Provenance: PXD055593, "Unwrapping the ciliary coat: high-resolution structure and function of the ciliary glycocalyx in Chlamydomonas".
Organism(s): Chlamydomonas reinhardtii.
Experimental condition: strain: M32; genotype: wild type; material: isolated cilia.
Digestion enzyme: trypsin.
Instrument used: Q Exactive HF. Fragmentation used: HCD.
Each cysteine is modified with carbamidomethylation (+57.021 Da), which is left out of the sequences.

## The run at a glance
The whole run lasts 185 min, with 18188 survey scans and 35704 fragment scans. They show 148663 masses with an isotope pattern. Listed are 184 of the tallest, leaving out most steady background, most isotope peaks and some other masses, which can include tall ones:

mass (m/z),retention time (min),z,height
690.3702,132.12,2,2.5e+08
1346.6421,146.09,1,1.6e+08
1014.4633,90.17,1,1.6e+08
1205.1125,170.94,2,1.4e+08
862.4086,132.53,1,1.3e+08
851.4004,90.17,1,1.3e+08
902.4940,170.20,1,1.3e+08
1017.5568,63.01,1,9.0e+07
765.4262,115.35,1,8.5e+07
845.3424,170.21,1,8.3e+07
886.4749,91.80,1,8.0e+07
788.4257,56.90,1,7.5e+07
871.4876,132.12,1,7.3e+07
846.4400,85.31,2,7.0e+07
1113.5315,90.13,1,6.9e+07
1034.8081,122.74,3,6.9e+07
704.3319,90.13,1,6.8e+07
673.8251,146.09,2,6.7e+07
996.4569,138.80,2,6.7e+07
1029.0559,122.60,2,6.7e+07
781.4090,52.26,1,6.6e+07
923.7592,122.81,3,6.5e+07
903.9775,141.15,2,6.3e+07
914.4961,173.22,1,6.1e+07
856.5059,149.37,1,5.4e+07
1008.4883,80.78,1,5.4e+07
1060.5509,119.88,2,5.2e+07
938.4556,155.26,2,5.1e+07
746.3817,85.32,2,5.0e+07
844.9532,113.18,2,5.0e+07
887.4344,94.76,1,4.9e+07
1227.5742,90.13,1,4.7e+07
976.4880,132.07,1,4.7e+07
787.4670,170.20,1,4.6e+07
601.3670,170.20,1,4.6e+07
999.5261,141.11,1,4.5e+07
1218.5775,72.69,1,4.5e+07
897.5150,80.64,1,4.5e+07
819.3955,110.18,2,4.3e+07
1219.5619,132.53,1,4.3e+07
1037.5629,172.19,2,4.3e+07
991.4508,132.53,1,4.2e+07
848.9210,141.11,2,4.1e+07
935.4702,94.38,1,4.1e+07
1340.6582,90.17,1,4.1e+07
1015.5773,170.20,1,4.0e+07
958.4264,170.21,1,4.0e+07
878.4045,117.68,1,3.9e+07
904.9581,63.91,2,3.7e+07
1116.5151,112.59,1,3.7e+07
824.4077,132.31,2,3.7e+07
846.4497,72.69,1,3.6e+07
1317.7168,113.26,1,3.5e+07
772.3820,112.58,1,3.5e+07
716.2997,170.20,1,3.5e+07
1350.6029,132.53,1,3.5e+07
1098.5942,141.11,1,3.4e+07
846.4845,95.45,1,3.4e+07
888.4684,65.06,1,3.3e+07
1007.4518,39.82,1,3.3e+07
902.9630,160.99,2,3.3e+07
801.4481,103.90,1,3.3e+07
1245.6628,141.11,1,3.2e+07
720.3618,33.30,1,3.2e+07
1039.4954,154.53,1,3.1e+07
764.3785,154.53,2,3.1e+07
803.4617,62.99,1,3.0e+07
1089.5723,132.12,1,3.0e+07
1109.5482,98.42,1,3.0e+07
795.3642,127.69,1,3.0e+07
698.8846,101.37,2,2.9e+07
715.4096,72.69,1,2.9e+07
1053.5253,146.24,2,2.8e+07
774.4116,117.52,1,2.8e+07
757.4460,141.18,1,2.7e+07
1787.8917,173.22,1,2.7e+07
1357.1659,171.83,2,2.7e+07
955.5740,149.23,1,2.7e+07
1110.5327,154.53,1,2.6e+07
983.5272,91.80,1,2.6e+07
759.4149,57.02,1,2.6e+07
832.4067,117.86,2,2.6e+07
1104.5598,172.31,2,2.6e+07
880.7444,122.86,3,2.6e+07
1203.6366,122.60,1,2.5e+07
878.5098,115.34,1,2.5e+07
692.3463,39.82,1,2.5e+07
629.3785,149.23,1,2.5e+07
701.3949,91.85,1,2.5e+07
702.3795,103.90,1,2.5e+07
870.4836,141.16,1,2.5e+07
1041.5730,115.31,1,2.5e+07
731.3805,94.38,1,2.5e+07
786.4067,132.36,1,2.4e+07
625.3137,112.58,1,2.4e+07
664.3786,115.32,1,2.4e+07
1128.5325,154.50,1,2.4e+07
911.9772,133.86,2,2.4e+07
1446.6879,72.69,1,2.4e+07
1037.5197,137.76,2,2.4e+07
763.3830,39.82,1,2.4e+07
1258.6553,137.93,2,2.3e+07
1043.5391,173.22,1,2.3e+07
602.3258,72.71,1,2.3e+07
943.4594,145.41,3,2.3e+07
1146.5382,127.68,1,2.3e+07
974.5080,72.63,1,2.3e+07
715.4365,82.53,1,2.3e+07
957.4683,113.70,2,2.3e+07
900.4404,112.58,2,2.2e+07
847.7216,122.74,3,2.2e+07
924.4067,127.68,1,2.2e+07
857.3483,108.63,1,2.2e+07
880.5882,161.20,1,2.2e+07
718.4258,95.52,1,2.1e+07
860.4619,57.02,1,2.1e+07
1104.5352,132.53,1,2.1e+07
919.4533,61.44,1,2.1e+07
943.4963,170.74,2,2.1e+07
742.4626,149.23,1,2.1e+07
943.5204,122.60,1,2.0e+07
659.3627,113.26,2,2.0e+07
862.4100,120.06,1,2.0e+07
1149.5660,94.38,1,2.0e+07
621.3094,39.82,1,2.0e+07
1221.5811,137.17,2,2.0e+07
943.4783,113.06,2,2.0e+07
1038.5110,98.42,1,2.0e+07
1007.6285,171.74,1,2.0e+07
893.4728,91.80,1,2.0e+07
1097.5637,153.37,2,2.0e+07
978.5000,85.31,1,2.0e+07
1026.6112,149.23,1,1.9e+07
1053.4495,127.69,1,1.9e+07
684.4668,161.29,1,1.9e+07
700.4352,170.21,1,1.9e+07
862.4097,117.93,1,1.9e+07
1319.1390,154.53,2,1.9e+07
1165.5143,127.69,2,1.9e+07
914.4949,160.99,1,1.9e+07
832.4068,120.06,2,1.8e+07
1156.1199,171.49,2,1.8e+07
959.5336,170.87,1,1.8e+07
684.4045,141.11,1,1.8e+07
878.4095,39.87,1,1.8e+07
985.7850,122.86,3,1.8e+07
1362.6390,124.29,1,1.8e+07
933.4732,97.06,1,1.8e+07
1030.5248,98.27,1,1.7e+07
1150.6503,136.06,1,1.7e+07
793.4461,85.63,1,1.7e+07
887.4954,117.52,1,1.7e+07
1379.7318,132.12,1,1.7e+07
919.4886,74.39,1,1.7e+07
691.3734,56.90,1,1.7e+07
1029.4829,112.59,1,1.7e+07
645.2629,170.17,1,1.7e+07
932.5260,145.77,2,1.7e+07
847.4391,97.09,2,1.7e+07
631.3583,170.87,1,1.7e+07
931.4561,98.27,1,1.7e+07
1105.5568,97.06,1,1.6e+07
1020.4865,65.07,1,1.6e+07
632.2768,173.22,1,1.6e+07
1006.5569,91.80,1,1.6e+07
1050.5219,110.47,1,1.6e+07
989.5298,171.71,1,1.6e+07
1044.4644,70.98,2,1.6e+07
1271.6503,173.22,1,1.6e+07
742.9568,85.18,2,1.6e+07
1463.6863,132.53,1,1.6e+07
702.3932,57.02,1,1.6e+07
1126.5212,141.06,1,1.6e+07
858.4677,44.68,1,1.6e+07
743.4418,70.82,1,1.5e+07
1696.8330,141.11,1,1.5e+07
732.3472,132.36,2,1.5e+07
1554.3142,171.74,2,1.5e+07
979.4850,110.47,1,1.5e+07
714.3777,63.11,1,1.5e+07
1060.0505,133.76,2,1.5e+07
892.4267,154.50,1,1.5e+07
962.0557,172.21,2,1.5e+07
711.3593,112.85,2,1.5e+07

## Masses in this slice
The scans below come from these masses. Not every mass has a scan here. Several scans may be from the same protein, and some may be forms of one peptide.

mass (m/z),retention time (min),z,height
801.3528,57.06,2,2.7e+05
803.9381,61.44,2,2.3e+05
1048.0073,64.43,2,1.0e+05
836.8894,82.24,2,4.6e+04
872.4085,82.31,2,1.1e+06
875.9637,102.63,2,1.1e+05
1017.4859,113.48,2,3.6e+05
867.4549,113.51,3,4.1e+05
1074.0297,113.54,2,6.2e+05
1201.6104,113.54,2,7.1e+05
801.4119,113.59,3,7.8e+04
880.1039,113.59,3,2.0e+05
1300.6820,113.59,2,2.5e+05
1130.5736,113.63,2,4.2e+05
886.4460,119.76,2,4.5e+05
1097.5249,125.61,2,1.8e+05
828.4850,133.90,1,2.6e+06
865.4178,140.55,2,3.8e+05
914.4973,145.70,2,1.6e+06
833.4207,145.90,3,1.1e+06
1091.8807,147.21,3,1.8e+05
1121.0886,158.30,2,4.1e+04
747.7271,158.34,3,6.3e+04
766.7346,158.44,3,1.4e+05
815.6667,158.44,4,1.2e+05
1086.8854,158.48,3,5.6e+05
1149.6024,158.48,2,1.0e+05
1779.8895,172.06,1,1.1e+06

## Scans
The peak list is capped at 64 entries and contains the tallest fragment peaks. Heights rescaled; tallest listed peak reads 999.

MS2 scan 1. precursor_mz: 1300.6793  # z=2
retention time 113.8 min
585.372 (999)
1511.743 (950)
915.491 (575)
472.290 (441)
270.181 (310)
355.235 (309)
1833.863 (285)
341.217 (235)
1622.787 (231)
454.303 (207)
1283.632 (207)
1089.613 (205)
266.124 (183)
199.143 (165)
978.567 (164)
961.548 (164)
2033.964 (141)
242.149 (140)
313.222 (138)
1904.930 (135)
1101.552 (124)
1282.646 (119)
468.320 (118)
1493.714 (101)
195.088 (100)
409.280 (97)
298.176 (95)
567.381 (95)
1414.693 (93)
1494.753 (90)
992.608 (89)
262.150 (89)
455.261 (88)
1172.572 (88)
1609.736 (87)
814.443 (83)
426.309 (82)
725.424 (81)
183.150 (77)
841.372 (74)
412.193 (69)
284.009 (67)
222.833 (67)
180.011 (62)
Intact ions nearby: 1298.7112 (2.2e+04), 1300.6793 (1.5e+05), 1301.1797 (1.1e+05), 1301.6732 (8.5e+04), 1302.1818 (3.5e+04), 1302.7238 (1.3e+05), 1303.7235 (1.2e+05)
Candidate: VVAALLEAGHQPNQAADTGGDIPLSR - 99%
Protein: Flagellar associated protein (CHLRE_14g614850v5, A0A2K3CXH6)
Explained peaks: int. GH = 195.088, b(2) = 199.143, int. VAA = 242.149, y(2) = 262.150, int. HQ = 266.124, b(3) = 270.181, int. PLS = 298.176, a(4) = 313.222, b(4) = 341.217, int. VAAL = 355.235, a(5) = 426.309, b(5) = 454.303, y(4)-NH3 = 455.261, y(4) = 472.290, b(6) = 567.381, y(5) = 585.372, y(8) = 814.443, y(9) = 915.491, b(10) = 961.548, b(11) = 1089.613, y(11) = 1101.552, y(13)-H2O = 1282.646, y(13)-NH3 = 1283.632, y(14) = 1414.693, y(15) = 1511.743, y(16)-NH3 = 1622.787, y(18) = 1833.863, y(19) = 1904.930, y(20) = 2033.964

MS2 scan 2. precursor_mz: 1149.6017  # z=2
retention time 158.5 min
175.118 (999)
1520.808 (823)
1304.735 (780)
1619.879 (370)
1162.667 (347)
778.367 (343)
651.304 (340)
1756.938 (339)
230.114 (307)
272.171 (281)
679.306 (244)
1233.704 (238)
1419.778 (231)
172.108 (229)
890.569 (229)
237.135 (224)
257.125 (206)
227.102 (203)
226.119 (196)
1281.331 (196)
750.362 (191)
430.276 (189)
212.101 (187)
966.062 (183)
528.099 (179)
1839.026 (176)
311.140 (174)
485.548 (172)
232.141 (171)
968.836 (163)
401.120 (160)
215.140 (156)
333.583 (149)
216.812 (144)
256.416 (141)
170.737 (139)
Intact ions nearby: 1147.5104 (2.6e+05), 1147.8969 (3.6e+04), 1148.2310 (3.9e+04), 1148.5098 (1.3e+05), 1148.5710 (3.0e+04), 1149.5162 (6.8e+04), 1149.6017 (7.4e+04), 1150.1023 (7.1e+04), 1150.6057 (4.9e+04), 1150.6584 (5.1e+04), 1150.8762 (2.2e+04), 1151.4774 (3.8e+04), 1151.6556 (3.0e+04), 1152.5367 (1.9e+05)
Candidate: GGPGMAAHVTDAAGNTPLHLAALR - 90%
Protein: Flagellar associated protein (CHLRE_14g614850v5, A0A2K3CXH6)
Explained peaks: y(1) = 175.118, b(3) = 212.101, int. HV = 237.135, y(4) = 430.276, a(8) = 651.304, b(8) = 679.306, b(9) = 778.367, y(8) = 890.569, y(11) = 1162.667, y(12) = 1233.704, y(13) = 1304.735, y(14) = 1419.778, y(15) = 1520.808, y(16) = 1619.879, y(17) = 1756.938

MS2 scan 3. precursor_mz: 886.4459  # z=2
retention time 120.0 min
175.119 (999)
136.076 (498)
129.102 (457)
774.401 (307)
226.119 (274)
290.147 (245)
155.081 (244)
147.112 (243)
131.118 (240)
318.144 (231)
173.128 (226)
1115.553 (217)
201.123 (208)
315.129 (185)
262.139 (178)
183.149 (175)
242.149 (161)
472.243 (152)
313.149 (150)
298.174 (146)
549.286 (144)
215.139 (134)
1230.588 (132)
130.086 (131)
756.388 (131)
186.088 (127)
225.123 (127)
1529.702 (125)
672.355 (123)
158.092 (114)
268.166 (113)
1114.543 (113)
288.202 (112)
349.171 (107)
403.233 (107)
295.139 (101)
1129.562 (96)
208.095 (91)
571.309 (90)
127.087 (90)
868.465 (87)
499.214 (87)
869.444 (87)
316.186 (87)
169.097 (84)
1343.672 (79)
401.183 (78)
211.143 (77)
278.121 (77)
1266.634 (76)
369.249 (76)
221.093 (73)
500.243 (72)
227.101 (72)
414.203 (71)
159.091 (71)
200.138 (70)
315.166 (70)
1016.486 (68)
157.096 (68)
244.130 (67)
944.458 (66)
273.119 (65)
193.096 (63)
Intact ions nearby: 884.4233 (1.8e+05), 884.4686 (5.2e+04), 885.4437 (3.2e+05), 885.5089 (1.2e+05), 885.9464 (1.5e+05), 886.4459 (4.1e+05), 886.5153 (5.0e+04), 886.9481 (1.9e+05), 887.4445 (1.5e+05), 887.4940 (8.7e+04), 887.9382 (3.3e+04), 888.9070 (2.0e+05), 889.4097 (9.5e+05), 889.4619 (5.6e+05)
Candidate: GVSVYHLMLQAGPEDR - 90%
Protein: Flagellar associated protein (CHLRE_14g614850v5, A0A2K3CXH6)
Explained peaks: a(2) = 129.102, immonium Y = 136.076, b(2) = 157.096, y(1)-NH3 = 158.092, y(1) = 175.119, b(3)-H2O = 226.119, b(3) = 244.130, y(2)-NH3 = 273.119, y(2) = 290.147, y(3)-H2O = 401.183, y(4)-NH3 = 499.214, b(8)-H2O = 869.444, y(9) = 1016.486, y(10) = 1129.562, y(11) = 1266.634

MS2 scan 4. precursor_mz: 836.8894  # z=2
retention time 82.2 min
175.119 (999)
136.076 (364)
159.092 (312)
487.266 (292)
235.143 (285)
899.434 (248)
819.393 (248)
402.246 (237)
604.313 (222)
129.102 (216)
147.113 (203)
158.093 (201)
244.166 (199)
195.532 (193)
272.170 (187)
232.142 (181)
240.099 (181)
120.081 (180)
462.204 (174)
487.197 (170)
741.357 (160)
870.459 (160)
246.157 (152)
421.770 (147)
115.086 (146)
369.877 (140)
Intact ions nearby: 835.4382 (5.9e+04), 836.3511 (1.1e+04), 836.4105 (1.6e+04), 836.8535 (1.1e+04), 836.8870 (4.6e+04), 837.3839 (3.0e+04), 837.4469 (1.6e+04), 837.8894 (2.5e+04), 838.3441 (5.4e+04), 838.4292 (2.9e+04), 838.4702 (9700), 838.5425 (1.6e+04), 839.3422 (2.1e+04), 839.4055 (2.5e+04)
Candidate: GGASSLDWSAHSDGLGR - 85%
Protein: Flagellar associated protein (CHLRE_14g614850v5, A0A2K3CXH6)
Explained peaks: a(3) = 158.093, immonium W = 159.092, y(1) = 175.119, y(2) = 232.142, y(4) = 402.246, y(6) = 604.313, y(7) = 741.357, y(9) = 899.434

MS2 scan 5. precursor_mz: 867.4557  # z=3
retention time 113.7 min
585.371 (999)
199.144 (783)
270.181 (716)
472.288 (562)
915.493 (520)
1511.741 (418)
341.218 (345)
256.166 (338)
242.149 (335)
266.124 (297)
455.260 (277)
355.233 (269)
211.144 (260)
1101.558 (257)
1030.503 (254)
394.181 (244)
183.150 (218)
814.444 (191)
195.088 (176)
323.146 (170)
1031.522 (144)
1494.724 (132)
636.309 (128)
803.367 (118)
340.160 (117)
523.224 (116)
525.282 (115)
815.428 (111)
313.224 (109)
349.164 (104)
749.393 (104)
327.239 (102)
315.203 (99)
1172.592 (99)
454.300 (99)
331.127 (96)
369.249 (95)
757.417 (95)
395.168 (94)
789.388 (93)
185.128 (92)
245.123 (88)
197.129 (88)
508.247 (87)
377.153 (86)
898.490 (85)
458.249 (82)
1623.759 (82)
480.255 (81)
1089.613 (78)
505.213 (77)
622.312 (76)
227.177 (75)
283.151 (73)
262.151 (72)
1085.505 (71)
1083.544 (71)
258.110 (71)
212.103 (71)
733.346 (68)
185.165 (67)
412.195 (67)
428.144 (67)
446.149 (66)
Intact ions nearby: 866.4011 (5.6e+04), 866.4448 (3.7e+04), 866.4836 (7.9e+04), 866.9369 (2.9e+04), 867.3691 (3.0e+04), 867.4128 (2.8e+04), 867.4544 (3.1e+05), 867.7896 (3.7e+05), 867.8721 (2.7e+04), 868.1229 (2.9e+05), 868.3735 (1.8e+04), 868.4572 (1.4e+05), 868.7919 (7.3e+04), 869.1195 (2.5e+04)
Same neutral mass as scan 1, in a different charge state and at about the same time. The peaks in common include that scan's b(11), y(2), y(4), y(5), y(8), y(9), y(11) and y(15).
Candidate: VVAALLEAGHQPNQAADTGGDIPLSR - 99%
Protein: Flagellar associated protein (CHLRE_14g614850v5, A0A2K3CXH6)
Explained peaks: int. IP-CO = 183.150, int. AL = 185.128, int. GH = 195.088, b(2) = 199.144, int. IP = 211.144, int. PN = 212.103, int. LL = 227.177, int. VAA = 242.149, y(2)-NH3 = 245.123, int. AAL = 256.166, int. EAG = 258.110, y(2) = 262.151, int. HQ = 266.124, b(3) = 270.181, a(4) = 313.224, int. GHQ = 323.146, int. DTGG = 331.127, int. QPN = 340.160, b(4) = 341.218, int. VAAL = 355.233, int. AALL = 369.249, int. AGHQ = 394.181, int. EAGH = 395.168, b(5) = 454.300, y(4)-NH3 = 455.260, y(9)²⁺ = 458.249, y(4) = 472.288, y(5) = 585.371, y(7) = 757.417, y(8) = 814.444, y(9) = 915.493, y(10) = 1030.503, y(11)-H2O = 1083.544, b(11) = 1089.613, y(11) = 1101.558, y(12) = 1172.592, y(15)-NH3 = 1494.724, y(15) = 1511.741

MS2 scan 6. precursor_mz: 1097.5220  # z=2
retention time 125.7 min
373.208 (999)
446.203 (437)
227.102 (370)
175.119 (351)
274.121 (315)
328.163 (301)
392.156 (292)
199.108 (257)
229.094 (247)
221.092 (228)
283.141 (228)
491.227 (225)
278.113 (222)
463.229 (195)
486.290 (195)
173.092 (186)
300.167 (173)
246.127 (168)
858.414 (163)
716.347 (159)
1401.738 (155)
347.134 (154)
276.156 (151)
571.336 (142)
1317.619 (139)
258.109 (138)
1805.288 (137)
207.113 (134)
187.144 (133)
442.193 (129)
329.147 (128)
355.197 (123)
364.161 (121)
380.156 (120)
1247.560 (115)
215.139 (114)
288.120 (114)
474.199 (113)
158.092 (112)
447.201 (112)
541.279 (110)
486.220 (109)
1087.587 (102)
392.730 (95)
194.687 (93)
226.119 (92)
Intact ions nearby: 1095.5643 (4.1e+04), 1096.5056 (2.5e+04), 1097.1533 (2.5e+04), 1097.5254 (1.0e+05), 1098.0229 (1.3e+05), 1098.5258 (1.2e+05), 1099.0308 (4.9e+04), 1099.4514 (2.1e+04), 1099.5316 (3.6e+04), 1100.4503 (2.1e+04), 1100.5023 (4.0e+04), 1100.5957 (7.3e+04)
Candidate: YGGNVCLLATTADAADDLPEK - 99%
Protein: Flagellar associated protein (CHLRE_14g614850v5, A0A2K3CXH6)
Explained peaks: b(2) = 221.092, int. GGN = 229.094, int. ADA = 258.109, y(2) = 276.156, b(3) = 278.113, int. TAD = 288.120, int. GGNV = 328.163, int. ADAA = 329.147, y(3)-H2O = 355.197, a(4) = 364.161, y(3) = 373.208, b(4) = 392.156, a(5) = 463.229, b(5)-NH3 = 474.199, y(4) = 486.290, b(5) = 491.227, y(6) = 716.347, y(8) = 858.414, y(13) = 1317.619

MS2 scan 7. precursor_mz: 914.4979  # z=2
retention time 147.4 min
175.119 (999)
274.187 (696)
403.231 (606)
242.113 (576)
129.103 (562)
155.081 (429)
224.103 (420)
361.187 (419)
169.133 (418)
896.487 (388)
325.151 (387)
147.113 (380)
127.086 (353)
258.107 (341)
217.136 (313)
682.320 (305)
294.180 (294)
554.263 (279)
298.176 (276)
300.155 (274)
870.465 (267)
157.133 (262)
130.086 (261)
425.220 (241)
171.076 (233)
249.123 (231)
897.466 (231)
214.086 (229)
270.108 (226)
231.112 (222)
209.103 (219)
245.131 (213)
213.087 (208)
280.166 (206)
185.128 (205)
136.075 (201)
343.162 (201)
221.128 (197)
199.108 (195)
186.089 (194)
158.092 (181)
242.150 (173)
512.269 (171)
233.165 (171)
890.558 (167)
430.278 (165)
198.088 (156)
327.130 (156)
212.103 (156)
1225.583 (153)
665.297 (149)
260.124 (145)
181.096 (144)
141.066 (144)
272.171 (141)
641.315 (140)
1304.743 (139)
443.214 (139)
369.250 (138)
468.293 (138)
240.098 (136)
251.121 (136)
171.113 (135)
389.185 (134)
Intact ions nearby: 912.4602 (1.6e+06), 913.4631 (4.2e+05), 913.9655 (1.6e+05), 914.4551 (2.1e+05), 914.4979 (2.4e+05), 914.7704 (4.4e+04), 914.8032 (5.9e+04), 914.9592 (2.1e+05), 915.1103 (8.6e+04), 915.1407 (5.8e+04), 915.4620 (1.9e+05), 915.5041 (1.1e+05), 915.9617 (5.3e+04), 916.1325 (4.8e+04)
Candidate: AHVTDAAGNTPLHLAALR - 35% / SMRDPRAAPTVATTVVR - 10%
Protein: Flagellar associated protein (CHLRE_14g614850v5, A0A2K3CXH6), if the peptide is right
Explained peaks for the first candidate: y(1)-NH3 = 158.092, y(1) = 175.119, b(2) = 209.103, y(4) = 430.278, y(17)-NH3²⁺ = 870.465, y(8) = 890.558, y(13) = 1304.743

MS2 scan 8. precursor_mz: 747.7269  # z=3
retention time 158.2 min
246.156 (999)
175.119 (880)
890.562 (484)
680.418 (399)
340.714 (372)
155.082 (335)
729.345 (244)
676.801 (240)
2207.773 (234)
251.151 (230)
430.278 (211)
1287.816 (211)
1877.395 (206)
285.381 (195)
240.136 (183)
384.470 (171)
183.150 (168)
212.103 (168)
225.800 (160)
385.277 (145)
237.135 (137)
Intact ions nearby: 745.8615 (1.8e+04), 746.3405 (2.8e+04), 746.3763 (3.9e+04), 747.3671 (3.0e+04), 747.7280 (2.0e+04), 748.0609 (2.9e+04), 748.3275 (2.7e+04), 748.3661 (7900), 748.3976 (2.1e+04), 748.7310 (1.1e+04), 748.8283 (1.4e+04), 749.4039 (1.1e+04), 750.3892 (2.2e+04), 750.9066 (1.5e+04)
Compared with scan 2, this peptide measures about 57.03 Da lighter. The peaks in common include scan 2's y(1), y(4) and y(8).
Candidate: GPGMAAHVTDAAGNTPLHLAALR - 90%
Protein: Flagellar associated protein (CHLRE_14g614850v5, A0A2K3CXH6)
Explained peaks: b(2) = 155.082, y(1) = 175.119, b(3) = 212.103, int. HV = 237.135, int. LH = 251.151, y(6)²⁺ = 340.714, y(4) = 430.278, y(6) = 680.418, y(8) = 890.562

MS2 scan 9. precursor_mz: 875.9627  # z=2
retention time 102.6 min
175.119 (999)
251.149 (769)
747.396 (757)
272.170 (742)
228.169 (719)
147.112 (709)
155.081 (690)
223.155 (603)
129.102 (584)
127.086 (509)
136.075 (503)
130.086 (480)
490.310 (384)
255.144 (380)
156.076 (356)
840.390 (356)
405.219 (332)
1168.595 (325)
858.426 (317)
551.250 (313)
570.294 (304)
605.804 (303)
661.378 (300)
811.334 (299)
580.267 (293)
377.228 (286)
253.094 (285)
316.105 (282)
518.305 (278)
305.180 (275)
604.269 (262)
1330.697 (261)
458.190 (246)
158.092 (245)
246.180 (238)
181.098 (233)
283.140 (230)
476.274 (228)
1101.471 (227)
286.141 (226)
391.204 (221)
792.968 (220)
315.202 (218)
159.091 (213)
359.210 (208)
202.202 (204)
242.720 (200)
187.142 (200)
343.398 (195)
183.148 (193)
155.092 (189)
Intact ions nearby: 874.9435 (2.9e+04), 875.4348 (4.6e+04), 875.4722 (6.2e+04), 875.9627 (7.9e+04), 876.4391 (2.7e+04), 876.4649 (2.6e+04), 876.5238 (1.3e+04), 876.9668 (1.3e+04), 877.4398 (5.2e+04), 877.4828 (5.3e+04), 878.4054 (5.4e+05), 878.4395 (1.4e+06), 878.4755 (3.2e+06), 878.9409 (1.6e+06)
Candidate: GPLHLAALHDNAFM(+15.99)VK selected as M+1 - 85%
Protein: Flagellar associated protein (CHLRE_14g614850v5, A0A2K3CXH6)
Explained peaks: a(2) = 127.086, y(1)-H2O = 129.102, y(1)-NH3 = 130.086, y(1) = 147.112, b(2) = 155.081, y(2)-H2O = 228.169, y(2) = 246.180, a(4) = 377.228, b(4) = 405.219, a(5) = 490.310, b(5) = 518.305, b(11)²⁺ = 570.294, y(7) = 840.390

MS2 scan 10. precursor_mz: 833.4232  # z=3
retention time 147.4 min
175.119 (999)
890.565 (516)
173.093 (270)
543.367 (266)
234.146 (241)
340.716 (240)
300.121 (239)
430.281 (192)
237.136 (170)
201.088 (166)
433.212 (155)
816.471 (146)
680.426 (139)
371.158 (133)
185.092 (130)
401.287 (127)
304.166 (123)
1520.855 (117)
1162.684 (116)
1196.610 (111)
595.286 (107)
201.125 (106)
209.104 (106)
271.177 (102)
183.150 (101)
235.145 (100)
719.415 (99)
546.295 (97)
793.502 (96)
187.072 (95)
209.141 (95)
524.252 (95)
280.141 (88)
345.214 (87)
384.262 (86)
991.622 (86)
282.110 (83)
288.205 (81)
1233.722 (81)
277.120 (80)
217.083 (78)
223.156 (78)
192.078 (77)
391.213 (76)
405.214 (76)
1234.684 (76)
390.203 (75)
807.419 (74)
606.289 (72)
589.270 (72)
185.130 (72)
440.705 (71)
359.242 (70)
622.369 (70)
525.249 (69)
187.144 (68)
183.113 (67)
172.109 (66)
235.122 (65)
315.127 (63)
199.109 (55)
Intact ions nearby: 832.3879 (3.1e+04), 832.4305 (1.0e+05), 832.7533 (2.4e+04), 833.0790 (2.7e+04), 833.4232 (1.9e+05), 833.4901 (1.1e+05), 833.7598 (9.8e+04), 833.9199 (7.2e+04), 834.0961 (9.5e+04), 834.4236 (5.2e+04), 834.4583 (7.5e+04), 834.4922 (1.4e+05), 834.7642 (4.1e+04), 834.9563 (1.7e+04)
Compared with scan 2, this peptide measures about 200.06 Da heavier. Shared peaks include scan 2's y(1), y(4), y(8), y(11) and y(12).
Candidate: AEGGPGMAAHVTDAAGNTPLHLAALR - 99%
Protein: Flagellar associated protein (CHLRE_14g614850v5, A0A2K3CXH6)
Explained peaks: a(2) = 173.093, y(1) = 175.119, int. VT-H2O = 183.113, int. LA = 185.130, int. EG = 187.072, int. TP = 199.109, b(2) = 201.088, int. VT = 201.125, int. AH = 209.104, int. HV-CO = 209.141, int. TD = 217.083, int. HV = 237.136, y(2)-NH3 = 271.177, int. AAH = 280.141, y(2) = 288.205, b(4) = 315.127, y(6)²⁺ = 340.716, y(3) = 359.242, y(4) = 430.281, y(5) = 543.367, y(6) = 680.426, y(7) = 793.502, y(8) = 890.565, y(9) = 991.622, y(11) = 1162.684, y(12) = 1233.722, y(15) = 1520.855

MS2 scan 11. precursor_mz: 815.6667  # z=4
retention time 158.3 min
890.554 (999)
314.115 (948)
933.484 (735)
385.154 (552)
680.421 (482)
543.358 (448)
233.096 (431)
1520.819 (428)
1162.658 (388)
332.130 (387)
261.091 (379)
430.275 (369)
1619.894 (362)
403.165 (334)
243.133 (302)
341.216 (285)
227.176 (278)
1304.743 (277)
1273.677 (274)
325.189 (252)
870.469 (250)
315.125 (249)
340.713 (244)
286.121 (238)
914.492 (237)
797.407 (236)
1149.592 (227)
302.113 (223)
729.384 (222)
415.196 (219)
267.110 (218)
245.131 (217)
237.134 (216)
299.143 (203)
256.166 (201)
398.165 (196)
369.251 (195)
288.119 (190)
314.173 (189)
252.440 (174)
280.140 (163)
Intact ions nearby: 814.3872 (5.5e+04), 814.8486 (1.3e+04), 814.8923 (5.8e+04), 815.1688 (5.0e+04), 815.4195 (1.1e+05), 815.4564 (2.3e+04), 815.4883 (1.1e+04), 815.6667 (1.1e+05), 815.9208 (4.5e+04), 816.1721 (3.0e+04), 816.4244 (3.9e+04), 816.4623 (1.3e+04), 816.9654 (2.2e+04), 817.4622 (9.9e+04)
Candidate: EMAALLMAEGGPGMAAHVTDAAGNTPLHLAALR selected as M+2 - 90%
Protein: Flagellar associated protein (CHLRE_14g614850v5, A0A2K3CXH6)
Explained peaks: int. LL = 227.176, a(2) = 233.096, int. HV = 237.134, int. LM = 245.131, int. AAL = 256.166, b(2) = 261.091, int. AAH = 280.140, int. PGM = 286.121, int. TDA = 288.119, b(3)-H2O = 314.115, b(3) = 332.130, y(6)²⁺ = 340.713, y(6)²⁺ iso1 = 341.216, int. AALL = 369.251, b(4)-H2O = 385.154, b(4) = 403.165, y(4) = 430.275, y(5) = 543.358, y(6) = 680.421, y(17)-NH3²⁺ = 870.469, y(8) = 890.554, y(18)²⁺ = 914.492, y(24)²⁺ = 1149.592, y(11) = 1162.658, y(13) = 1304.743, y(15) = 1520.819, y(16) = 1619.894

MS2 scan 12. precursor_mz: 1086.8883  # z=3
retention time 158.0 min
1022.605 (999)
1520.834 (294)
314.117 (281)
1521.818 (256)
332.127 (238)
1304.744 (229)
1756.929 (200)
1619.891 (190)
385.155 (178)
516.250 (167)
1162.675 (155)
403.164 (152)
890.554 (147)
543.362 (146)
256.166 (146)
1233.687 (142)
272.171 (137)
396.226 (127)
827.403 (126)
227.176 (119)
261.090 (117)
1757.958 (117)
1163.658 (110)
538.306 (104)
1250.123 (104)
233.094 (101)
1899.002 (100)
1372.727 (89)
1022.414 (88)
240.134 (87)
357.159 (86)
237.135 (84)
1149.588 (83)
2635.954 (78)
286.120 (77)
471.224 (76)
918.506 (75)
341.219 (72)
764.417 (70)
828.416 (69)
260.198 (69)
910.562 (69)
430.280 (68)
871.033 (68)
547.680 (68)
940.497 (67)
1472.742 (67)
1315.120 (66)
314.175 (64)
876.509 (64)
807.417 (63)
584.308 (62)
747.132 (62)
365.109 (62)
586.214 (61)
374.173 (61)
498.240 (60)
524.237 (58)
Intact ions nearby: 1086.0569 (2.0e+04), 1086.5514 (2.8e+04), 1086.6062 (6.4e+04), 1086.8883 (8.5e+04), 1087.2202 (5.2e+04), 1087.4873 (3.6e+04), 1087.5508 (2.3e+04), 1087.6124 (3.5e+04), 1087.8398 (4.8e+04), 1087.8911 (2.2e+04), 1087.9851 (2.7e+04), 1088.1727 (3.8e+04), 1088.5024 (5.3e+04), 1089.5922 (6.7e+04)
Candidate: EMAALLMAEGGPGMAAHVTDAAGNTPLHLAALR selected as M+1 - 90%
Protein: Flagellar associated protein (CHLRE_14g614850v5, A0A2K3CXH6)
Explained peaks: int. LL = 227.176, a(2) = 233.094, int. HV = 237.135, int. AAL = 256.166, b(2) = 261.090, int. PGM = 286.120, b(3)-H2O = 314.117, b(3) = 332.127, int. PGMA = 357.159, b(4)-H2O = 385.155, b(4) = 403.164, y(4) = 430.280, b(5)-H2O = 498.240, b(5) = 516.250, y(5) = 543.362, y(8) = 890.554, y(24)²⁺ = 1149.588, y(11) = 1162.675, y(12) = 1233.687, y(13) = 1304.744, y(15) = 1520.834, y(16) = 1619.891, y(17) = 1756.929, y(19) = 1899.002

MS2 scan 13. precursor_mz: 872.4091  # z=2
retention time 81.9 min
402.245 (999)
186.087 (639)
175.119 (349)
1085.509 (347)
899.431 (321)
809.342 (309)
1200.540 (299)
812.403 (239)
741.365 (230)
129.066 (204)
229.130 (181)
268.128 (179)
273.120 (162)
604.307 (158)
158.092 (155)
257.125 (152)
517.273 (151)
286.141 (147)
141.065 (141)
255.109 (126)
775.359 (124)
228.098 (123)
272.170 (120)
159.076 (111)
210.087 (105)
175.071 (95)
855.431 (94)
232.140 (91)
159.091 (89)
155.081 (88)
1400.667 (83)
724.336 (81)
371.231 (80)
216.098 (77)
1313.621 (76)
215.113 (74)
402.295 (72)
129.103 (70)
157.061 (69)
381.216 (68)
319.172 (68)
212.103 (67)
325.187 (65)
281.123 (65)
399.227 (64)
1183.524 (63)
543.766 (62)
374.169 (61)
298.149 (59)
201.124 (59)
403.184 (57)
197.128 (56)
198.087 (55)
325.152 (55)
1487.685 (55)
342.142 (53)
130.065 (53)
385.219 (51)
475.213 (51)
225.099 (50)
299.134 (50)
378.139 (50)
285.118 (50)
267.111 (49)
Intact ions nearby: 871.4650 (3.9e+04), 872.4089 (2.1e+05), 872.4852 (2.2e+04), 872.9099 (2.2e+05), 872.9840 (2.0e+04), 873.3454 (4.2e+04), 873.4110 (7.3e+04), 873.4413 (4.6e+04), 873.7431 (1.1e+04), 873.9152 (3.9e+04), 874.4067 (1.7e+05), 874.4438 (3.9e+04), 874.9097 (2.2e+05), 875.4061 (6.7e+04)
Against scan 4, this peptide measures about 71.04 Da heavier. Shared peaks include scan 4's y(1), y(2), y(4), y(6), y(7) and y(9).
Candidate: AGGASSLDWSAHSDGLGR - 99%
Protein: Flagellar associated protein (CHLRE_14g614850v5, A0A2K3CXH6)
Explained peaks: b(2) = 129.066, int. AS-H2O = 141.065, int. SS-H2O = 157.061, a(3) = 158.092, int. AS = 159.076, immonium W = 159.091, int. SS = 175.071, y(1) = 175.119, b(3) = 186.087, int. GAS-H2O = 198.087, int. SL = 201.124, y(2)-NH3 = 215.113, int. GAS = 216.098, int. HS = 225.099, a(4) = 229.130, y(2) = 232.140, b(4) = 257.125, int. GGAS = 273.120, int. DGL = 286.141, y(4)-NH3 = 385.219, y(4) = 402.245, int. SSLD = 403.184, y(5) = 517.273, y(6) = 604.307, y(7)-NH3 = 724.336, y(7) = 741.365, y(8) = 812.403, y(9) = 899.431, y(10) = 1085.509, y(11)-NH3 = 1183.524, y(11) = 1200.540, y(12) = 1313.621, y(13) = 1400.667, y(14) = 1487.685

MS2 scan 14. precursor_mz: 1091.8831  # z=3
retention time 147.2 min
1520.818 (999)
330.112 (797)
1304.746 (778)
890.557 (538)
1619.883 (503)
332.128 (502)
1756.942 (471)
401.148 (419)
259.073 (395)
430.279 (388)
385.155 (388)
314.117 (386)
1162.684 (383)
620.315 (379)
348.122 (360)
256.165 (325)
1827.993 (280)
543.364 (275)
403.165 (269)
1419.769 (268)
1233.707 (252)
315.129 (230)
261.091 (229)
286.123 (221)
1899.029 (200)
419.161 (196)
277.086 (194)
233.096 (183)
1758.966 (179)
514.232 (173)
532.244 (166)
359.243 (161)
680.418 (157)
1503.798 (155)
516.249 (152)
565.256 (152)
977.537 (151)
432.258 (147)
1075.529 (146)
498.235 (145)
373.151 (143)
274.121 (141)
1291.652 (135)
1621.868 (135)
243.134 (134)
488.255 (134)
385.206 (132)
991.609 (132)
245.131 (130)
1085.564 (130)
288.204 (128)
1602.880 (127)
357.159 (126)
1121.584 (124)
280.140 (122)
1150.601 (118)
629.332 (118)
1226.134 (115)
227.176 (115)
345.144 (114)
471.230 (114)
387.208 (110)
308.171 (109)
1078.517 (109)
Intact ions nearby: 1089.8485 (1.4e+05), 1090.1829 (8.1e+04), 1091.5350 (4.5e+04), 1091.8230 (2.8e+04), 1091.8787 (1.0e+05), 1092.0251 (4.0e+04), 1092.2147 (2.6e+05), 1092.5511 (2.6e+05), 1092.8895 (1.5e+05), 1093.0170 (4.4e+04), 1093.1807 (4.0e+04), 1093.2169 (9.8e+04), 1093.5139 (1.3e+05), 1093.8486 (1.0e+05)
Compared with scan 10, the neutral mass is about 775.38 Da heavier. The peaks in common include that scan's y(3), y(4), y(5), y(6), y(8), y(9), y(11) and y(12).
Candidate: EMAALLM(+15.99)AEGGPGMAAHVTDAAGNTPLHLAALR - 55% / EM(+15.99)AALLMAEGGPGMAAHVTDAAGNTPLHLAALR - 25% / EMAALLMAEGGPGM(+15.99)AAHVTDAAGNTPLHLAALR - 15%
Protein: Flagellar associated protein (CHLRE_14g614850v5, A0A2K3CXH6)
Explained peaks for the first candidate: int. LL = 227.176, a(2) = 233.096, int. AAL = 256.165, b(2) = 261.091, int. MAA = 274.121, int. AAH = 280.140, int. PGM = 286.123, y(2) = 288.204, int. AHV = 308.171, b(3)-H2O = 314.117, int. AEGG = 315.129, int. M(+15.99)AE-H2O = 330.112, b(3) = 332.128, int. M(+15.99)AE = 348.122, int. PGMA = 357.159, y(3) = 359.243, b(4)-H2O = 385.155, int. MAAL = 387.208, b(4) = 403.165, y(4) = 430.279, a(5) = 488.255, b(5)-H2O = 498.235, b(5) = 516.249, y(5) = 543.364, int. PGMAAH = 565.256, b(6) = 629.332, y(6) = 680.418, y(8) = 890.557, y(9) = 991.609, y(11) = 1162.684, y(12) = 1233.707, y(13) = 1304.746, y(14) = 1419.769, y(15)-NH3 = 1503.798, y(15) = 1520.818, y(16)-NH3 = 1602.880, y(16) = 1619.883, y(17) = 1756.942, y(18) = 1827.993, y(19) = 1899.029

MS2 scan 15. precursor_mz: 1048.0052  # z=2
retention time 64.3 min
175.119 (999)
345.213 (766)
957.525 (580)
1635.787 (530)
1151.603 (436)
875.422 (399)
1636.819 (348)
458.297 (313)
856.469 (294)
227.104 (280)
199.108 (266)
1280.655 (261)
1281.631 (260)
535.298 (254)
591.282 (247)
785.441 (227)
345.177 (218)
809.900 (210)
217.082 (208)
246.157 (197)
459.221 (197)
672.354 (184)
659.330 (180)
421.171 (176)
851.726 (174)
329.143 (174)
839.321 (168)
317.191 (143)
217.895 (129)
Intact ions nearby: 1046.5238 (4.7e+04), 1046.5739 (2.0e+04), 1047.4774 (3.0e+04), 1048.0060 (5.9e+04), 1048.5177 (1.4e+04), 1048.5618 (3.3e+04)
Candidate: KSENPEEEGHTALHFAAAR selected as M+1 - 99%
Protein: Flagellar associated protein (CHLRE_14g614850v5, A0A2K3CXH6)
Explained peaks: y(1) = 175.119, b(2)-NH3 = 199.108, int. SE = 217.082, int. PE = 227.104, y(2) = 246.157, y(3) = 317.191, b(3) = 345.177, b(4) = 459.221, y(5) = 535.298, y(6) = 672.354, y(7) = 785.441, y(15)-NH3²⁺ = 809.900, y(8) = 856.469, y(16)²⁺ = 875.422, y(9) = 957.525, y(11) = 1151.603, y(12) = 1280.655, y(15) = 1635.787

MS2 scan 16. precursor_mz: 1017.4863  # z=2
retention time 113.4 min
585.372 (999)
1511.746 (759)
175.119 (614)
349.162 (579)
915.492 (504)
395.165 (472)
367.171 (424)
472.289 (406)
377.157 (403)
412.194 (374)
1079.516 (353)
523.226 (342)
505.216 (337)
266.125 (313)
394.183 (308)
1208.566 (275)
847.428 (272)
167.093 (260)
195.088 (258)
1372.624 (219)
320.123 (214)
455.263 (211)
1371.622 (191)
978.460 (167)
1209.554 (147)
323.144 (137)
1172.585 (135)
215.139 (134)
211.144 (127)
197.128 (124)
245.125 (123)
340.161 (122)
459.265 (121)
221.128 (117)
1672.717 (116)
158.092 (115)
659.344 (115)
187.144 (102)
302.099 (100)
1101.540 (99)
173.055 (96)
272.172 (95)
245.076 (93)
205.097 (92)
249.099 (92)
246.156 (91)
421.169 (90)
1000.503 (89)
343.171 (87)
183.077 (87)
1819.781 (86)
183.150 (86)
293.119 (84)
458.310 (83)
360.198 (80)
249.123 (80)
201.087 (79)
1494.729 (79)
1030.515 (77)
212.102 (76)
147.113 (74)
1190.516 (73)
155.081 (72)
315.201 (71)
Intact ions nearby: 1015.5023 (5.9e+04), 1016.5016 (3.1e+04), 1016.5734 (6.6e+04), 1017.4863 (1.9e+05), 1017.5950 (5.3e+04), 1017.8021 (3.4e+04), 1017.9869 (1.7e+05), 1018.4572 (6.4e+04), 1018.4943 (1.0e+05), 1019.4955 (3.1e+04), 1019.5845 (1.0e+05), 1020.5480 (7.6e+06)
Against scan 1, the neutral mass is about 566.39 Da lighter. Shared peaks include that scan's y(4), y(5), y(9), y(11) and y(15). Shifted by that mass: scan 1's b(10) to 395.165 (b(4) here), b(11) to 523.226 (b(5) here).
Candidate: EAGHQPNQAADTGGDIPLSR - 99%
Protein: Flagellar associated protein (CHLRE_14g614850v5, A0A2K3CXH6)
Explained peaks: y(1)-NH3 = 158.092, int. GH-CO = 167.093, int. GD = 173.055, y(1) = 175.119, b(2)-H2O = 183.077, int. IP-CO = 183.150, int. GH = 195.088, b(2) = 201.087, int. IP = 211.144, int. PN = 212.102, y(2)-NH3 = 245.125, int. HQ = 266.125, int. GHQ = 323.144, int. QPN = 340.161, a(4) = 367.171, b(4)-H2O = 377.157, int. AGHQ = 394.183, b(4) = 395.165, y(4)-NH3 = 455.263, y(4) = 472.289, b(5)-H2O = 505.216, b(5) = 523.226, y(5) = 585.372, y(9) = 915.492, y(10) = 1030.515, y(11) = 1101.540, y(12) = 1172.585, y(15)-NH3 = 1494.729, y(15) = 1511.746

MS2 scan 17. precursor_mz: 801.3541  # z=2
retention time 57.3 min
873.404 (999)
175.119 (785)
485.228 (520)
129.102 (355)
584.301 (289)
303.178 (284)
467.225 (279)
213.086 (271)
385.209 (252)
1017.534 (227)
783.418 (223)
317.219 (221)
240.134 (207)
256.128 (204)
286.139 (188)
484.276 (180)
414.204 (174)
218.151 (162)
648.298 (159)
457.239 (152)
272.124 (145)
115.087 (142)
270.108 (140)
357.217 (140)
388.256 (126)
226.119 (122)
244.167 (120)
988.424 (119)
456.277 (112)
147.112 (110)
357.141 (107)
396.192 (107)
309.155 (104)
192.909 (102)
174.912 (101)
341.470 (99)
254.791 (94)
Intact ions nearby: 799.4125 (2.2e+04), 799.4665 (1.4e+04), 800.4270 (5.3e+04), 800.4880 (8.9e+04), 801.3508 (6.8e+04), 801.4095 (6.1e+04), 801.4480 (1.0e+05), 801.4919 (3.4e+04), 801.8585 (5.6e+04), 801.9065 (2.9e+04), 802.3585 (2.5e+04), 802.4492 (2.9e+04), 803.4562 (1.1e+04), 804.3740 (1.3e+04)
Candidate: PDGSEKDPQSEEQR - 99%
Protein: Flagellar associated protein (CHLRE_14g614850v5, A0A2K3CXH6)
Explained peaks: y(1) = 175.119, b(2) = 213.086, b(3) = 270.108, y(2) = 303.178, b(4) = 357.141, y(3)-H2O = 414.204, y(5) = 648.298, y(7) = 873.404, y(8) = 988.424

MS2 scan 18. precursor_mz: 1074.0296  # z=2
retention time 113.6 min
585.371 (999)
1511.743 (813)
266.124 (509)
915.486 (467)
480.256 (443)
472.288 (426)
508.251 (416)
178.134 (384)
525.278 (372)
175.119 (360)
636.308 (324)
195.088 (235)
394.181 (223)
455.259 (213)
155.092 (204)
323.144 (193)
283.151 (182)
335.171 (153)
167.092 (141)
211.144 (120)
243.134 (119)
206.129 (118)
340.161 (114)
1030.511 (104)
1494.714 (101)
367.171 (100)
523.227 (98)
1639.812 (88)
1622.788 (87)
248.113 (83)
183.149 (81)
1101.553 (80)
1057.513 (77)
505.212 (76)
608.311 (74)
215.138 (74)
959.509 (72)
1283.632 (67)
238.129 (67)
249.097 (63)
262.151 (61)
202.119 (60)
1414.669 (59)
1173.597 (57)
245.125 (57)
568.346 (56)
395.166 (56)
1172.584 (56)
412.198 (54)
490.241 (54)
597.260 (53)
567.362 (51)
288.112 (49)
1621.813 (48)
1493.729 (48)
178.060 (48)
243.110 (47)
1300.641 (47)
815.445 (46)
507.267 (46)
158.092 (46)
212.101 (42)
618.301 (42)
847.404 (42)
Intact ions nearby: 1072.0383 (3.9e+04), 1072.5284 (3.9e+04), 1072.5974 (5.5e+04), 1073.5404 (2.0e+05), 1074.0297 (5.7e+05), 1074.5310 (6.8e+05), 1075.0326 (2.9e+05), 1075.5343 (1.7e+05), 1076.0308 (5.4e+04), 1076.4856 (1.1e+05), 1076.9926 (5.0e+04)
Against scan 16, the neutral mass is about 113.09 Da heavier. Shared peaks include that scan's y(1), y(4), y(5), y(9), y(10), y(11), y(12) and y(15). Moved by the same mass: scan 16's b(4) to 508.251 (b(5) here), b(5) to 636.308 (b(6) here).
Candidate: LEAGHQPNQAADTGGDIPLSR - 99%
Protein: Flagellar associated protein (CHLRE_14g614850v5, A0A2K3CXH6)
Explained peaks: y(1)-NH3 = 158.092, int. GH-CO = 167.092, y(1) = 175.119, int. IP-CO = 183.149, int. GH = 195.088, int. IP = 211.144, int. PN = 212.101, a(2) = 215.138, int. HQ-CO = 238.129, int. NQ = 243.110, b(2) = 243.134, y(2)-NH3 = 245.125, y(2) = 262.151, int. HQ = 266.124, int. GHQ = 323.144, int. QPN = 340.161, int. AGHQ = 394.181, int. EAGH = 395.166, y(4)-NH3 = 455.259, y(4) = 472.288, a(5) = 480.256, b(5)-H2O = 490.241, b(5) = 508.251, y(5)-H2O = 567.362, y(5)-NH3 = 568.346, y(5) = 585.371, int. PNQAAD = 597.260, a(6) = 608.311, b(6)-H2O = 618.301, b(6) = 636.308, b(8) = 847.404, y(9) = 915.486, y(10) = 1030.511, y(11) = 1101.553, y(12) = 1172.584, y(12) iso1 = 1173.597, y(13)-NH3 = 1283.632, y(13) = 1300.641, y(15)-H2O = 1493.729, y(15)-NH3 = 1494.714, y(15) = 1511.743, y(16)-NH3 = 1622.788, y(16) = 1639.812

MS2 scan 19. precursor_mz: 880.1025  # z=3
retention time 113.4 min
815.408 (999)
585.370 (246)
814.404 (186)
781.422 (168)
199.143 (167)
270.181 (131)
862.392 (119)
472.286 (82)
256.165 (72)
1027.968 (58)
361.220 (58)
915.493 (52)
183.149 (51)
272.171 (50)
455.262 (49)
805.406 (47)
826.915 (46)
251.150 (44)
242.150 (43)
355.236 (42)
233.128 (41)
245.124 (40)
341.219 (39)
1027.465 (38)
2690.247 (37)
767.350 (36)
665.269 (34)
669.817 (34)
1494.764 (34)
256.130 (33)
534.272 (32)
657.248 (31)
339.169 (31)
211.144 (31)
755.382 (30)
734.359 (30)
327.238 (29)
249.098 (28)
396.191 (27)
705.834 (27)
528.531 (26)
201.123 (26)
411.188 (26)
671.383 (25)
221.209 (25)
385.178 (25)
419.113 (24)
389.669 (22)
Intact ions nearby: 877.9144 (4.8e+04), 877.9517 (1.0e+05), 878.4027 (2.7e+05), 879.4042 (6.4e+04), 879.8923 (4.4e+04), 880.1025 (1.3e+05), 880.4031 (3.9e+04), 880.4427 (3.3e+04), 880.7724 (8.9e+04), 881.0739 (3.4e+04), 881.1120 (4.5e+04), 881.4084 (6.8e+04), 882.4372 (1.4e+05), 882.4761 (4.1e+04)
Candidate: VVAALLEAGHQPNQAADTGGDIPLSR with a calcium ion in place of two protons (+37.947 Da) (unlocalised) - 40%
Protein: Flagellar associated protein (CHLRE_14g614850v5, A0A2K3CXH6), if the peptide is right
Explained peaks: b(2) = 199.143, int. VAA = 242.150, y(2)-NH3 = 245.124, int. AAL = 256.165, b(3) = 270.181, b(4) = 341.219, int. VAAL = 355.236, y(4)-NH3 = 455.262, y(4) = 472.286, y(5) = 585.370, b(13)²⁺ = 669.817, b(8) = 805.406, b(17)²⁺ = 862.392, y(9) = 915.493, b(21)²⁺ = 1027.465, b(21)²⁺ iso1 = 1027.968

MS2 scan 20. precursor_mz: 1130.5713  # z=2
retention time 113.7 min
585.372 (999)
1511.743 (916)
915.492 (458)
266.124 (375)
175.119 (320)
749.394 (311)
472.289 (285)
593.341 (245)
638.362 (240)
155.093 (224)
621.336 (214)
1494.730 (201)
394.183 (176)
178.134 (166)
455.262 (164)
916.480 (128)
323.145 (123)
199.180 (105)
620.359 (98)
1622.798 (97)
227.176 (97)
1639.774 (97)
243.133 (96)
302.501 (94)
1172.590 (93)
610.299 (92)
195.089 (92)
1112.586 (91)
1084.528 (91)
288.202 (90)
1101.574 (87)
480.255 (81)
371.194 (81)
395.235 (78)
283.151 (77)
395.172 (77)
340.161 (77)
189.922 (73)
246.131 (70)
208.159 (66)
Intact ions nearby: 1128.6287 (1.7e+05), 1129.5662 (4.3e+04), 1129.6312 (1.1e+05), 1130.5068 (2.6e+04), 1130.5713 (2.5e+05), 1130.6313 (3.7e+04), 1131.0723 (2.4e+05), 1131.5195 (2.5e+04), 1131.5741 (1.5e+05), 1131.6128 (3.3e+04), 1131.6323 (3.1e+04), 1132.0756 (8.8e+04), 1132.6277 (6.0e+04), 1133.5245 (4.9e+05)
Against scan 18, the neutral mass is about 113.08 Da heavier. Shared peaks include that scan's y(1), y(4), y(5), y(9), y(12) and y(15). Shifted by that mass: that scan's b(5) to 621.336 (b(6) here), b(6) to 749.394 (b(7) here).
Candidate: LLEAGHQPNQAADTGGDIPLSR - 90%
Protein: Flagellar associated protein (CHLRE_14g614850v5, A0A2K3CXH6)
Explained peaks: y(1) = 175.119, int. GH = 195.089, a(2) = 199.180, b(2) = 227.176, int. LE = 243.133, int. HQ = 266.124, int. GHQ = 323.145, int. QPN = 340.161, int. LEAG = 371.194, int. AGHQ = 394.183, y(4)-NH3 = 455.262, y(4) = 472.289, y(5) = 585.372, a(6) = 593.341, b(6) = 621.336, b(7) = 749.394, y(9) = 915.492, y(11)-NH3 = 1084.528, y(12) = 1172.590, y(15)-NH3 = 1494.730, y(15) = 1511.743

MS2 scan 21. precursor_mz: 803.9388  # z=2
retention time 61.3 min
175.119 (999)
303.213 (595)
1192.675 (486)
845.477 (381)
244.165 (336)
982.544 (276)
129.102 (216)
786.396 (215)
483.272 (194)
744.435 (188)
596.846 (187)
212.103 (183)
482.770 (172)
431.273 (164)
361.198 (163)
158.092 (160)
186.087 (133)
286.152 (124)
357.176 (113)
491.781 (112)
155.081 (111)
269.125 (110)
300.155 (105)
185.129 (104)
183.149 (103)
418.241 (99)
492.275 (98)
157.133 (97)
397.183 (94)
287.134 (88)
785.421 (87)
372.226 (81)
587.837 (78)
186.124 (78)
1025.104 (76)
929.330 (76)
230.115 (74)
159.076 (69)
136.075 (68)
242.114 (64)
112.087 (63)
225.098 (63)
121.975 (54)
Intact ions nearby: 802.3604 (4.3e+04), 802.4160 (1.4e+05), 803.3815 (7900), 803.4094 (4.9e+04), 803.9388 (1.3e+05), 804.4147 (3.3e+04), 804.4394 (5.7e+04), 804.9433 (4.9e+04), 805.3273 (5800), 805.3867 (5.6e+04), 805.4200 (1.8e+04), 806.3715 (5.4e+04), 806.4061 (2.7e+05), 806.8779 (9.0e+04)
Candidate: GAGGATPLHTALEAGKR - 99%
Protein: Flagellar associated protein (CHLRE_14g614850v5, A0A2K3CXH6)
Explained peaks: immonium R-NH3 = 112.087, int. AL-CO = 157.133, a(3) = 158.092, y(1) = 175.119, int. AL = 185.129, b(3) = 186.087, int. GK = 186.124, int. GAT-H2O = 212.103, b(4)-H2O = 225.098, int. GAT = 230.115, int. GGAT = 287.134, y(2) = 303.213, b(6)-H2O = 397.183, y(4) = 431.273, y(9)-H2O²⁺ = 482.770, y(9)-H2O²⁺ iso1 = 483.272, y(9)²⁺ = 491.781, y(11)-H2O²⁺ = 587.837, y(11)²⁺ = 596.846, y(7) = 744.435, y(8) = 845.477, y(9) = 982.544, y(11) = 1192.675

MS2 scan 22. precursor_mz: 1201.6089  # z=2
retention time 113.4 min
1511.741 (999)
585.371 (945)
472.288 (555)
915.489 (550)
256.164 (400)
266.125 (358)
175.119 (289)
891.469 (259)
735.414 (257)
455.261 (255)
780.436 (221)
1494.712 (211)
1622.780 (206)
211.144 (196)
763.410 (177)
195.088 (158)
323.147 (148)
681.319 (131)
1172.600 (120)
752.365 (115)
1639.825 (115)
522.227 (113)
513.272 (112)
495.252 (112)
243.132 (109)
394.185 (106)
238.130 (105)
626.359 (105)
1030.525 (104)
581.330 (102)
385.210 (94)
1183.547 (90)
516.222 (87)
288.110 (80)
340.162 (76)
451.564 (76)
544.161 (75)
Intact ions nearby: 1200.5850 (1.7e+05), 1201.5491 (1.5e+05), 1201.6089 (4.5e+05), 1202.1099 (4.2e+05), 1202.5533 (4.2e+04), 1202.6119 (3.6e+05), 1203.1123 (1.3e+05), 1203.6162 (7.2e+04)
Compared with scan 20, this peptide measures about 142.08 Da heavier. Shared peaks include that scan's y(1), y(4), y(5), y(9), y(12) and y(15). Shifted by that mass: that scan's b(6) to 763.410 (b(8) here), b(7) to 891.469 (b(9) here).
Candidate: AALLEAGHQPNQAADTGGDIPLSR - 90%
Protein: Flagellar associated protein (CHLRE_14g614850v5, A0A2K3CXH6)
Explained peaks: y(1) = 175.119, int. GH = 195.088, int. IP = 211.144, int. HQ-CO = 238.130, int. LE = 243.132, b(3) = 256.164, int. HQ = 266.125, int. GHQ = 323.147, int. QPN = 340.162, int. AGHQ = 394.185, y(4)-NH3 = 455.261, y(4) = 472.288, y(5) = 585.371, b(7) = 626.359, a(8) = 735.414, b(8) = 763.410, b(9) = 891.469, y(9) = 915.489, y(10) = 1030.525, y(12) = 1172.600, y(15)-NH3 = 1494.712, y(15) = 1511.741, y(16)-NH3 = 1622.780, y(16) = 1639.825

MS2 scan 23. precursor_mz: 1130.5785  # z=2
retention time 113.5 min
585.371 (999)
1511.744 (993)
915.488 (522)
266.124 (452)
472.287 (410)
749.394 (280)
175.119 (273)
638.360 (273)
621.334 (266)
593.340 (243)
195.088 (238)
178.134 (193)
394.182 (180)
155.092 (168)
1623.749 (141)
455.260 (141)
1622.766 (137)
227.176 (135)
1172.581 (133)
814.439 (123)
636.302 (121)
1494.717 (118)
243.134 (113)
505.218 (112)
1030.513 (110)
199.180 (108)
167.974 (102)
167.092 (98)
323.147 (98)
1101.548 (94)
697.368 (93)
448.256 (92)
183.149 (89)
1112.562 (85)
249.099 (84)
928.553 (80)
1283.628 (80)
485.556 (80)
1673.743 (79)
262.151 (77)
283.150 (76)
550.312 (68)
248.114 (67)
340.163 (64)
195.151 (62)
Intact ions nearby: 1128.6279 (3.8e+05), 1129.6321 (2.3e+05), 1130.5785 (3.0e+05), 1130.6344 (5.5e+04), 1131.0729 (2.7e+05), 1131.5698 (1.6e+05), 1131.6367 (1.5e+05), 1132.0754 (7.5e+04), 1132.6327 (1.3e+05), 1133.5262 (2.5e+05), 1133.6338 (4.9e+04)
Same precursor as scan 20 and at about the same time. The peaks in common include that scan's b(6), b(7), y(1), y(4), y(5), y(9), y(12) and y(15).
Candidate: LLEAGHQPNQAADTGGDIPLSR - 99%
Protein: Flagellar associated protein (CHLRE_14g614850v5, A0A2K3CXH6)
Explained peaks: int. GH-CO = 167.092, y(1) = 175.119, int. GH = 195.088, a(2) = 199.180, b(2) = 227.176, int. LE = 243.134, y(2) = 262.151, int. HQ = 266.124, int. GHQ = 323.147, int. QPN = 340.163, int. AGHQ = 394.182, y(4)-NH3 = 455.260, y(4) = 472.287, y(5) = 585.371, a(6) = 593.340, b(6) = 621.334, b(7) = 749.394, y(8) = 814.439, y(9) = 915.488, y(10) = 1030.513, y(11) = 1101.548, y(12) = 1172.581, y(13)-NH3 = 1283.628, y(15)-NH3 = 1494.717, y(15) = 1511.744, y(16)-NH3 = 1622.766

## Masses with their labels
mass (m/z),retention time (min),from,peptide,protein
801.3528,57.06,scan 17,PDGSEKDPQSEEQR,Flagellar associated protein (A0A2K3CXH6)
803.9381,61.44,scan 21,GAGGATPLHTALEAGKR,Flagellar associated protein (A0A2K3CXH6)
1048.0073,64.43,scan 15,KSENPEEEGHTALHFAAAR selected as M+1,Flagellar associated protein (A0A2K3CXH6)
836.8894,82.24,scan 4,GGASSLDWSAHSDGLGR,Flagellar associated protein (A0A2K3CXH6)
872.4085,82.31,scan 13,AGGASSLDWSAHSDGLGR,Flagellar associated protein (A0A2K3CXH6)
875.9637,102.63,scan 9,GPLHLAALHDNAFM(+15.99)VK selected as M+1,Flagellar associated protein (A0A2K3CXH6)
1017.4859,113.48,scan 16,EAGHQPNQAADTGGDIPLSR,Flagellar associated protein (A0A2K3CXH6)
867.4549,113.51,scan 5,VVAALLEAGHQPNQAADTGGDIPLSR,Flagellar associated protein (A0A2K3CXH6)
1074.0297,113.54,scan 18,LEAGHQPNQAADTGGDIPLSR,Flagellar associated protein (A0A2K3CXH6)
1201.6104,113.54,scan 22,AALLEAGHQPNQAADTGGDIPLSR,Flagellar associated protein (A0A2K3CXH6)
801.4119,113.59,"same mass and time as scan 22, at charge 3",AALLEAGHQPNQAADTGGDIPLSR,Flagellar associated protein (A0A2K3CXH6)
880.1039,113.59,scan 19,VVAALLEAGHQPNQAADTGGDIPLSR with a calcium ion in place of two protons (+37.947 Da) (unlocalised) (only a guess),"Flagellar associated protein (A0A2K3CXH6), if the peptide is right"
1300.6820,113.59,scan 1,VVAALLEAGHQPNQAADTGGDIPLSR,Flagellar associated protein (A0A2K3CXH6)
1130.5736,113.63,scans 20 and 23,LLEAGHQPNQAADTGGDIPLSR,Flagellar associated protein (A0A2K3CXH6)
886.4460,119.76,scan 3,GVSVYHLMLQAGPEDR,Flagellar associated protein (A0A2K3CXH6)
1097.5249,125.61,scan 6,YGGNVCLLATTADAADDLPEK,Flagellar associated protein (A0A2K3CXH6)
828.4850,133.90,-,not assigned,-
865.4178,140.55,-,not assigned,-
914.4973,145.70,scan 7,AHVTDAAGNTPLHLAALR (only a guess),"Flagellar associated protein (A0A2K3CXH6), if the peptide is right"
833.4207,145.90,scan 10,AEGGPGMAAHVTDAAGNTPLHLAALR,Flagellar associated protein (A0A2K3CXH6)
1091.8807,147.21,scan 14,EMAALLM(+15.99)AEGGPGMAAHVTDAAGNTPLHLAALR (site uncertain),Flagellar associated protein (A0A2K3CXH6)
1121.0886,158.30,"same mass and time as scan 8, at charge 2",GPGMAAHVTDAAGNTPLHLAALR,Flagellar associated protein (A0A2K3CXH6)
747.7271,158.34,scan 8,GPGMAAHVTDAAGNTPLHLAALR,Flagellar associated protein (A0A2K3CXH6)
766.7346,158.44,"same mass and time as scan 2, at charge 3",GGPGMAAHVTDAAGNTPLHLAALR,Flagellar associated protein (A0A2K3CXH6)
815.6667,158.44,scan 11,EMAALLMAEGGPGMAAHVTDAAGNTPLHLAALR selected as M+2,Flagellar associated protein (A0A2K3CXH6)
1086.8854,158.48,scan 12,EMAALLMAEGGPGMAAHVTDAAGNTPLHLAALR selected as M+1,Flagellar associated protein (A0A2K3CXH6)
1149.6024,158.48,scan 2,GGPGMAAHVTDAAGNTPLHLAALR,Flagellar associated protein (A0A2K3CXH6)
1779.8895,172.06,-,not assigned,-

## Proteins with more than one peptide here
- Scans 1, 2, 3, 4, 5, 6, 8, 9, 10, 11, 12, 13, 14, 15, 16, 17, 18, 20, 21, 22 and 23: 17 peptides of Flagellar associated protein (CHLRE_14g614850v5, A0A2K3CXH6). These scans cover residues 14-27, 64-82, 102-118, 305-337, 364-379, 422-447, 507-540 and 663-683 of its 2057 residues. Scans 7 and 19 may belong here too.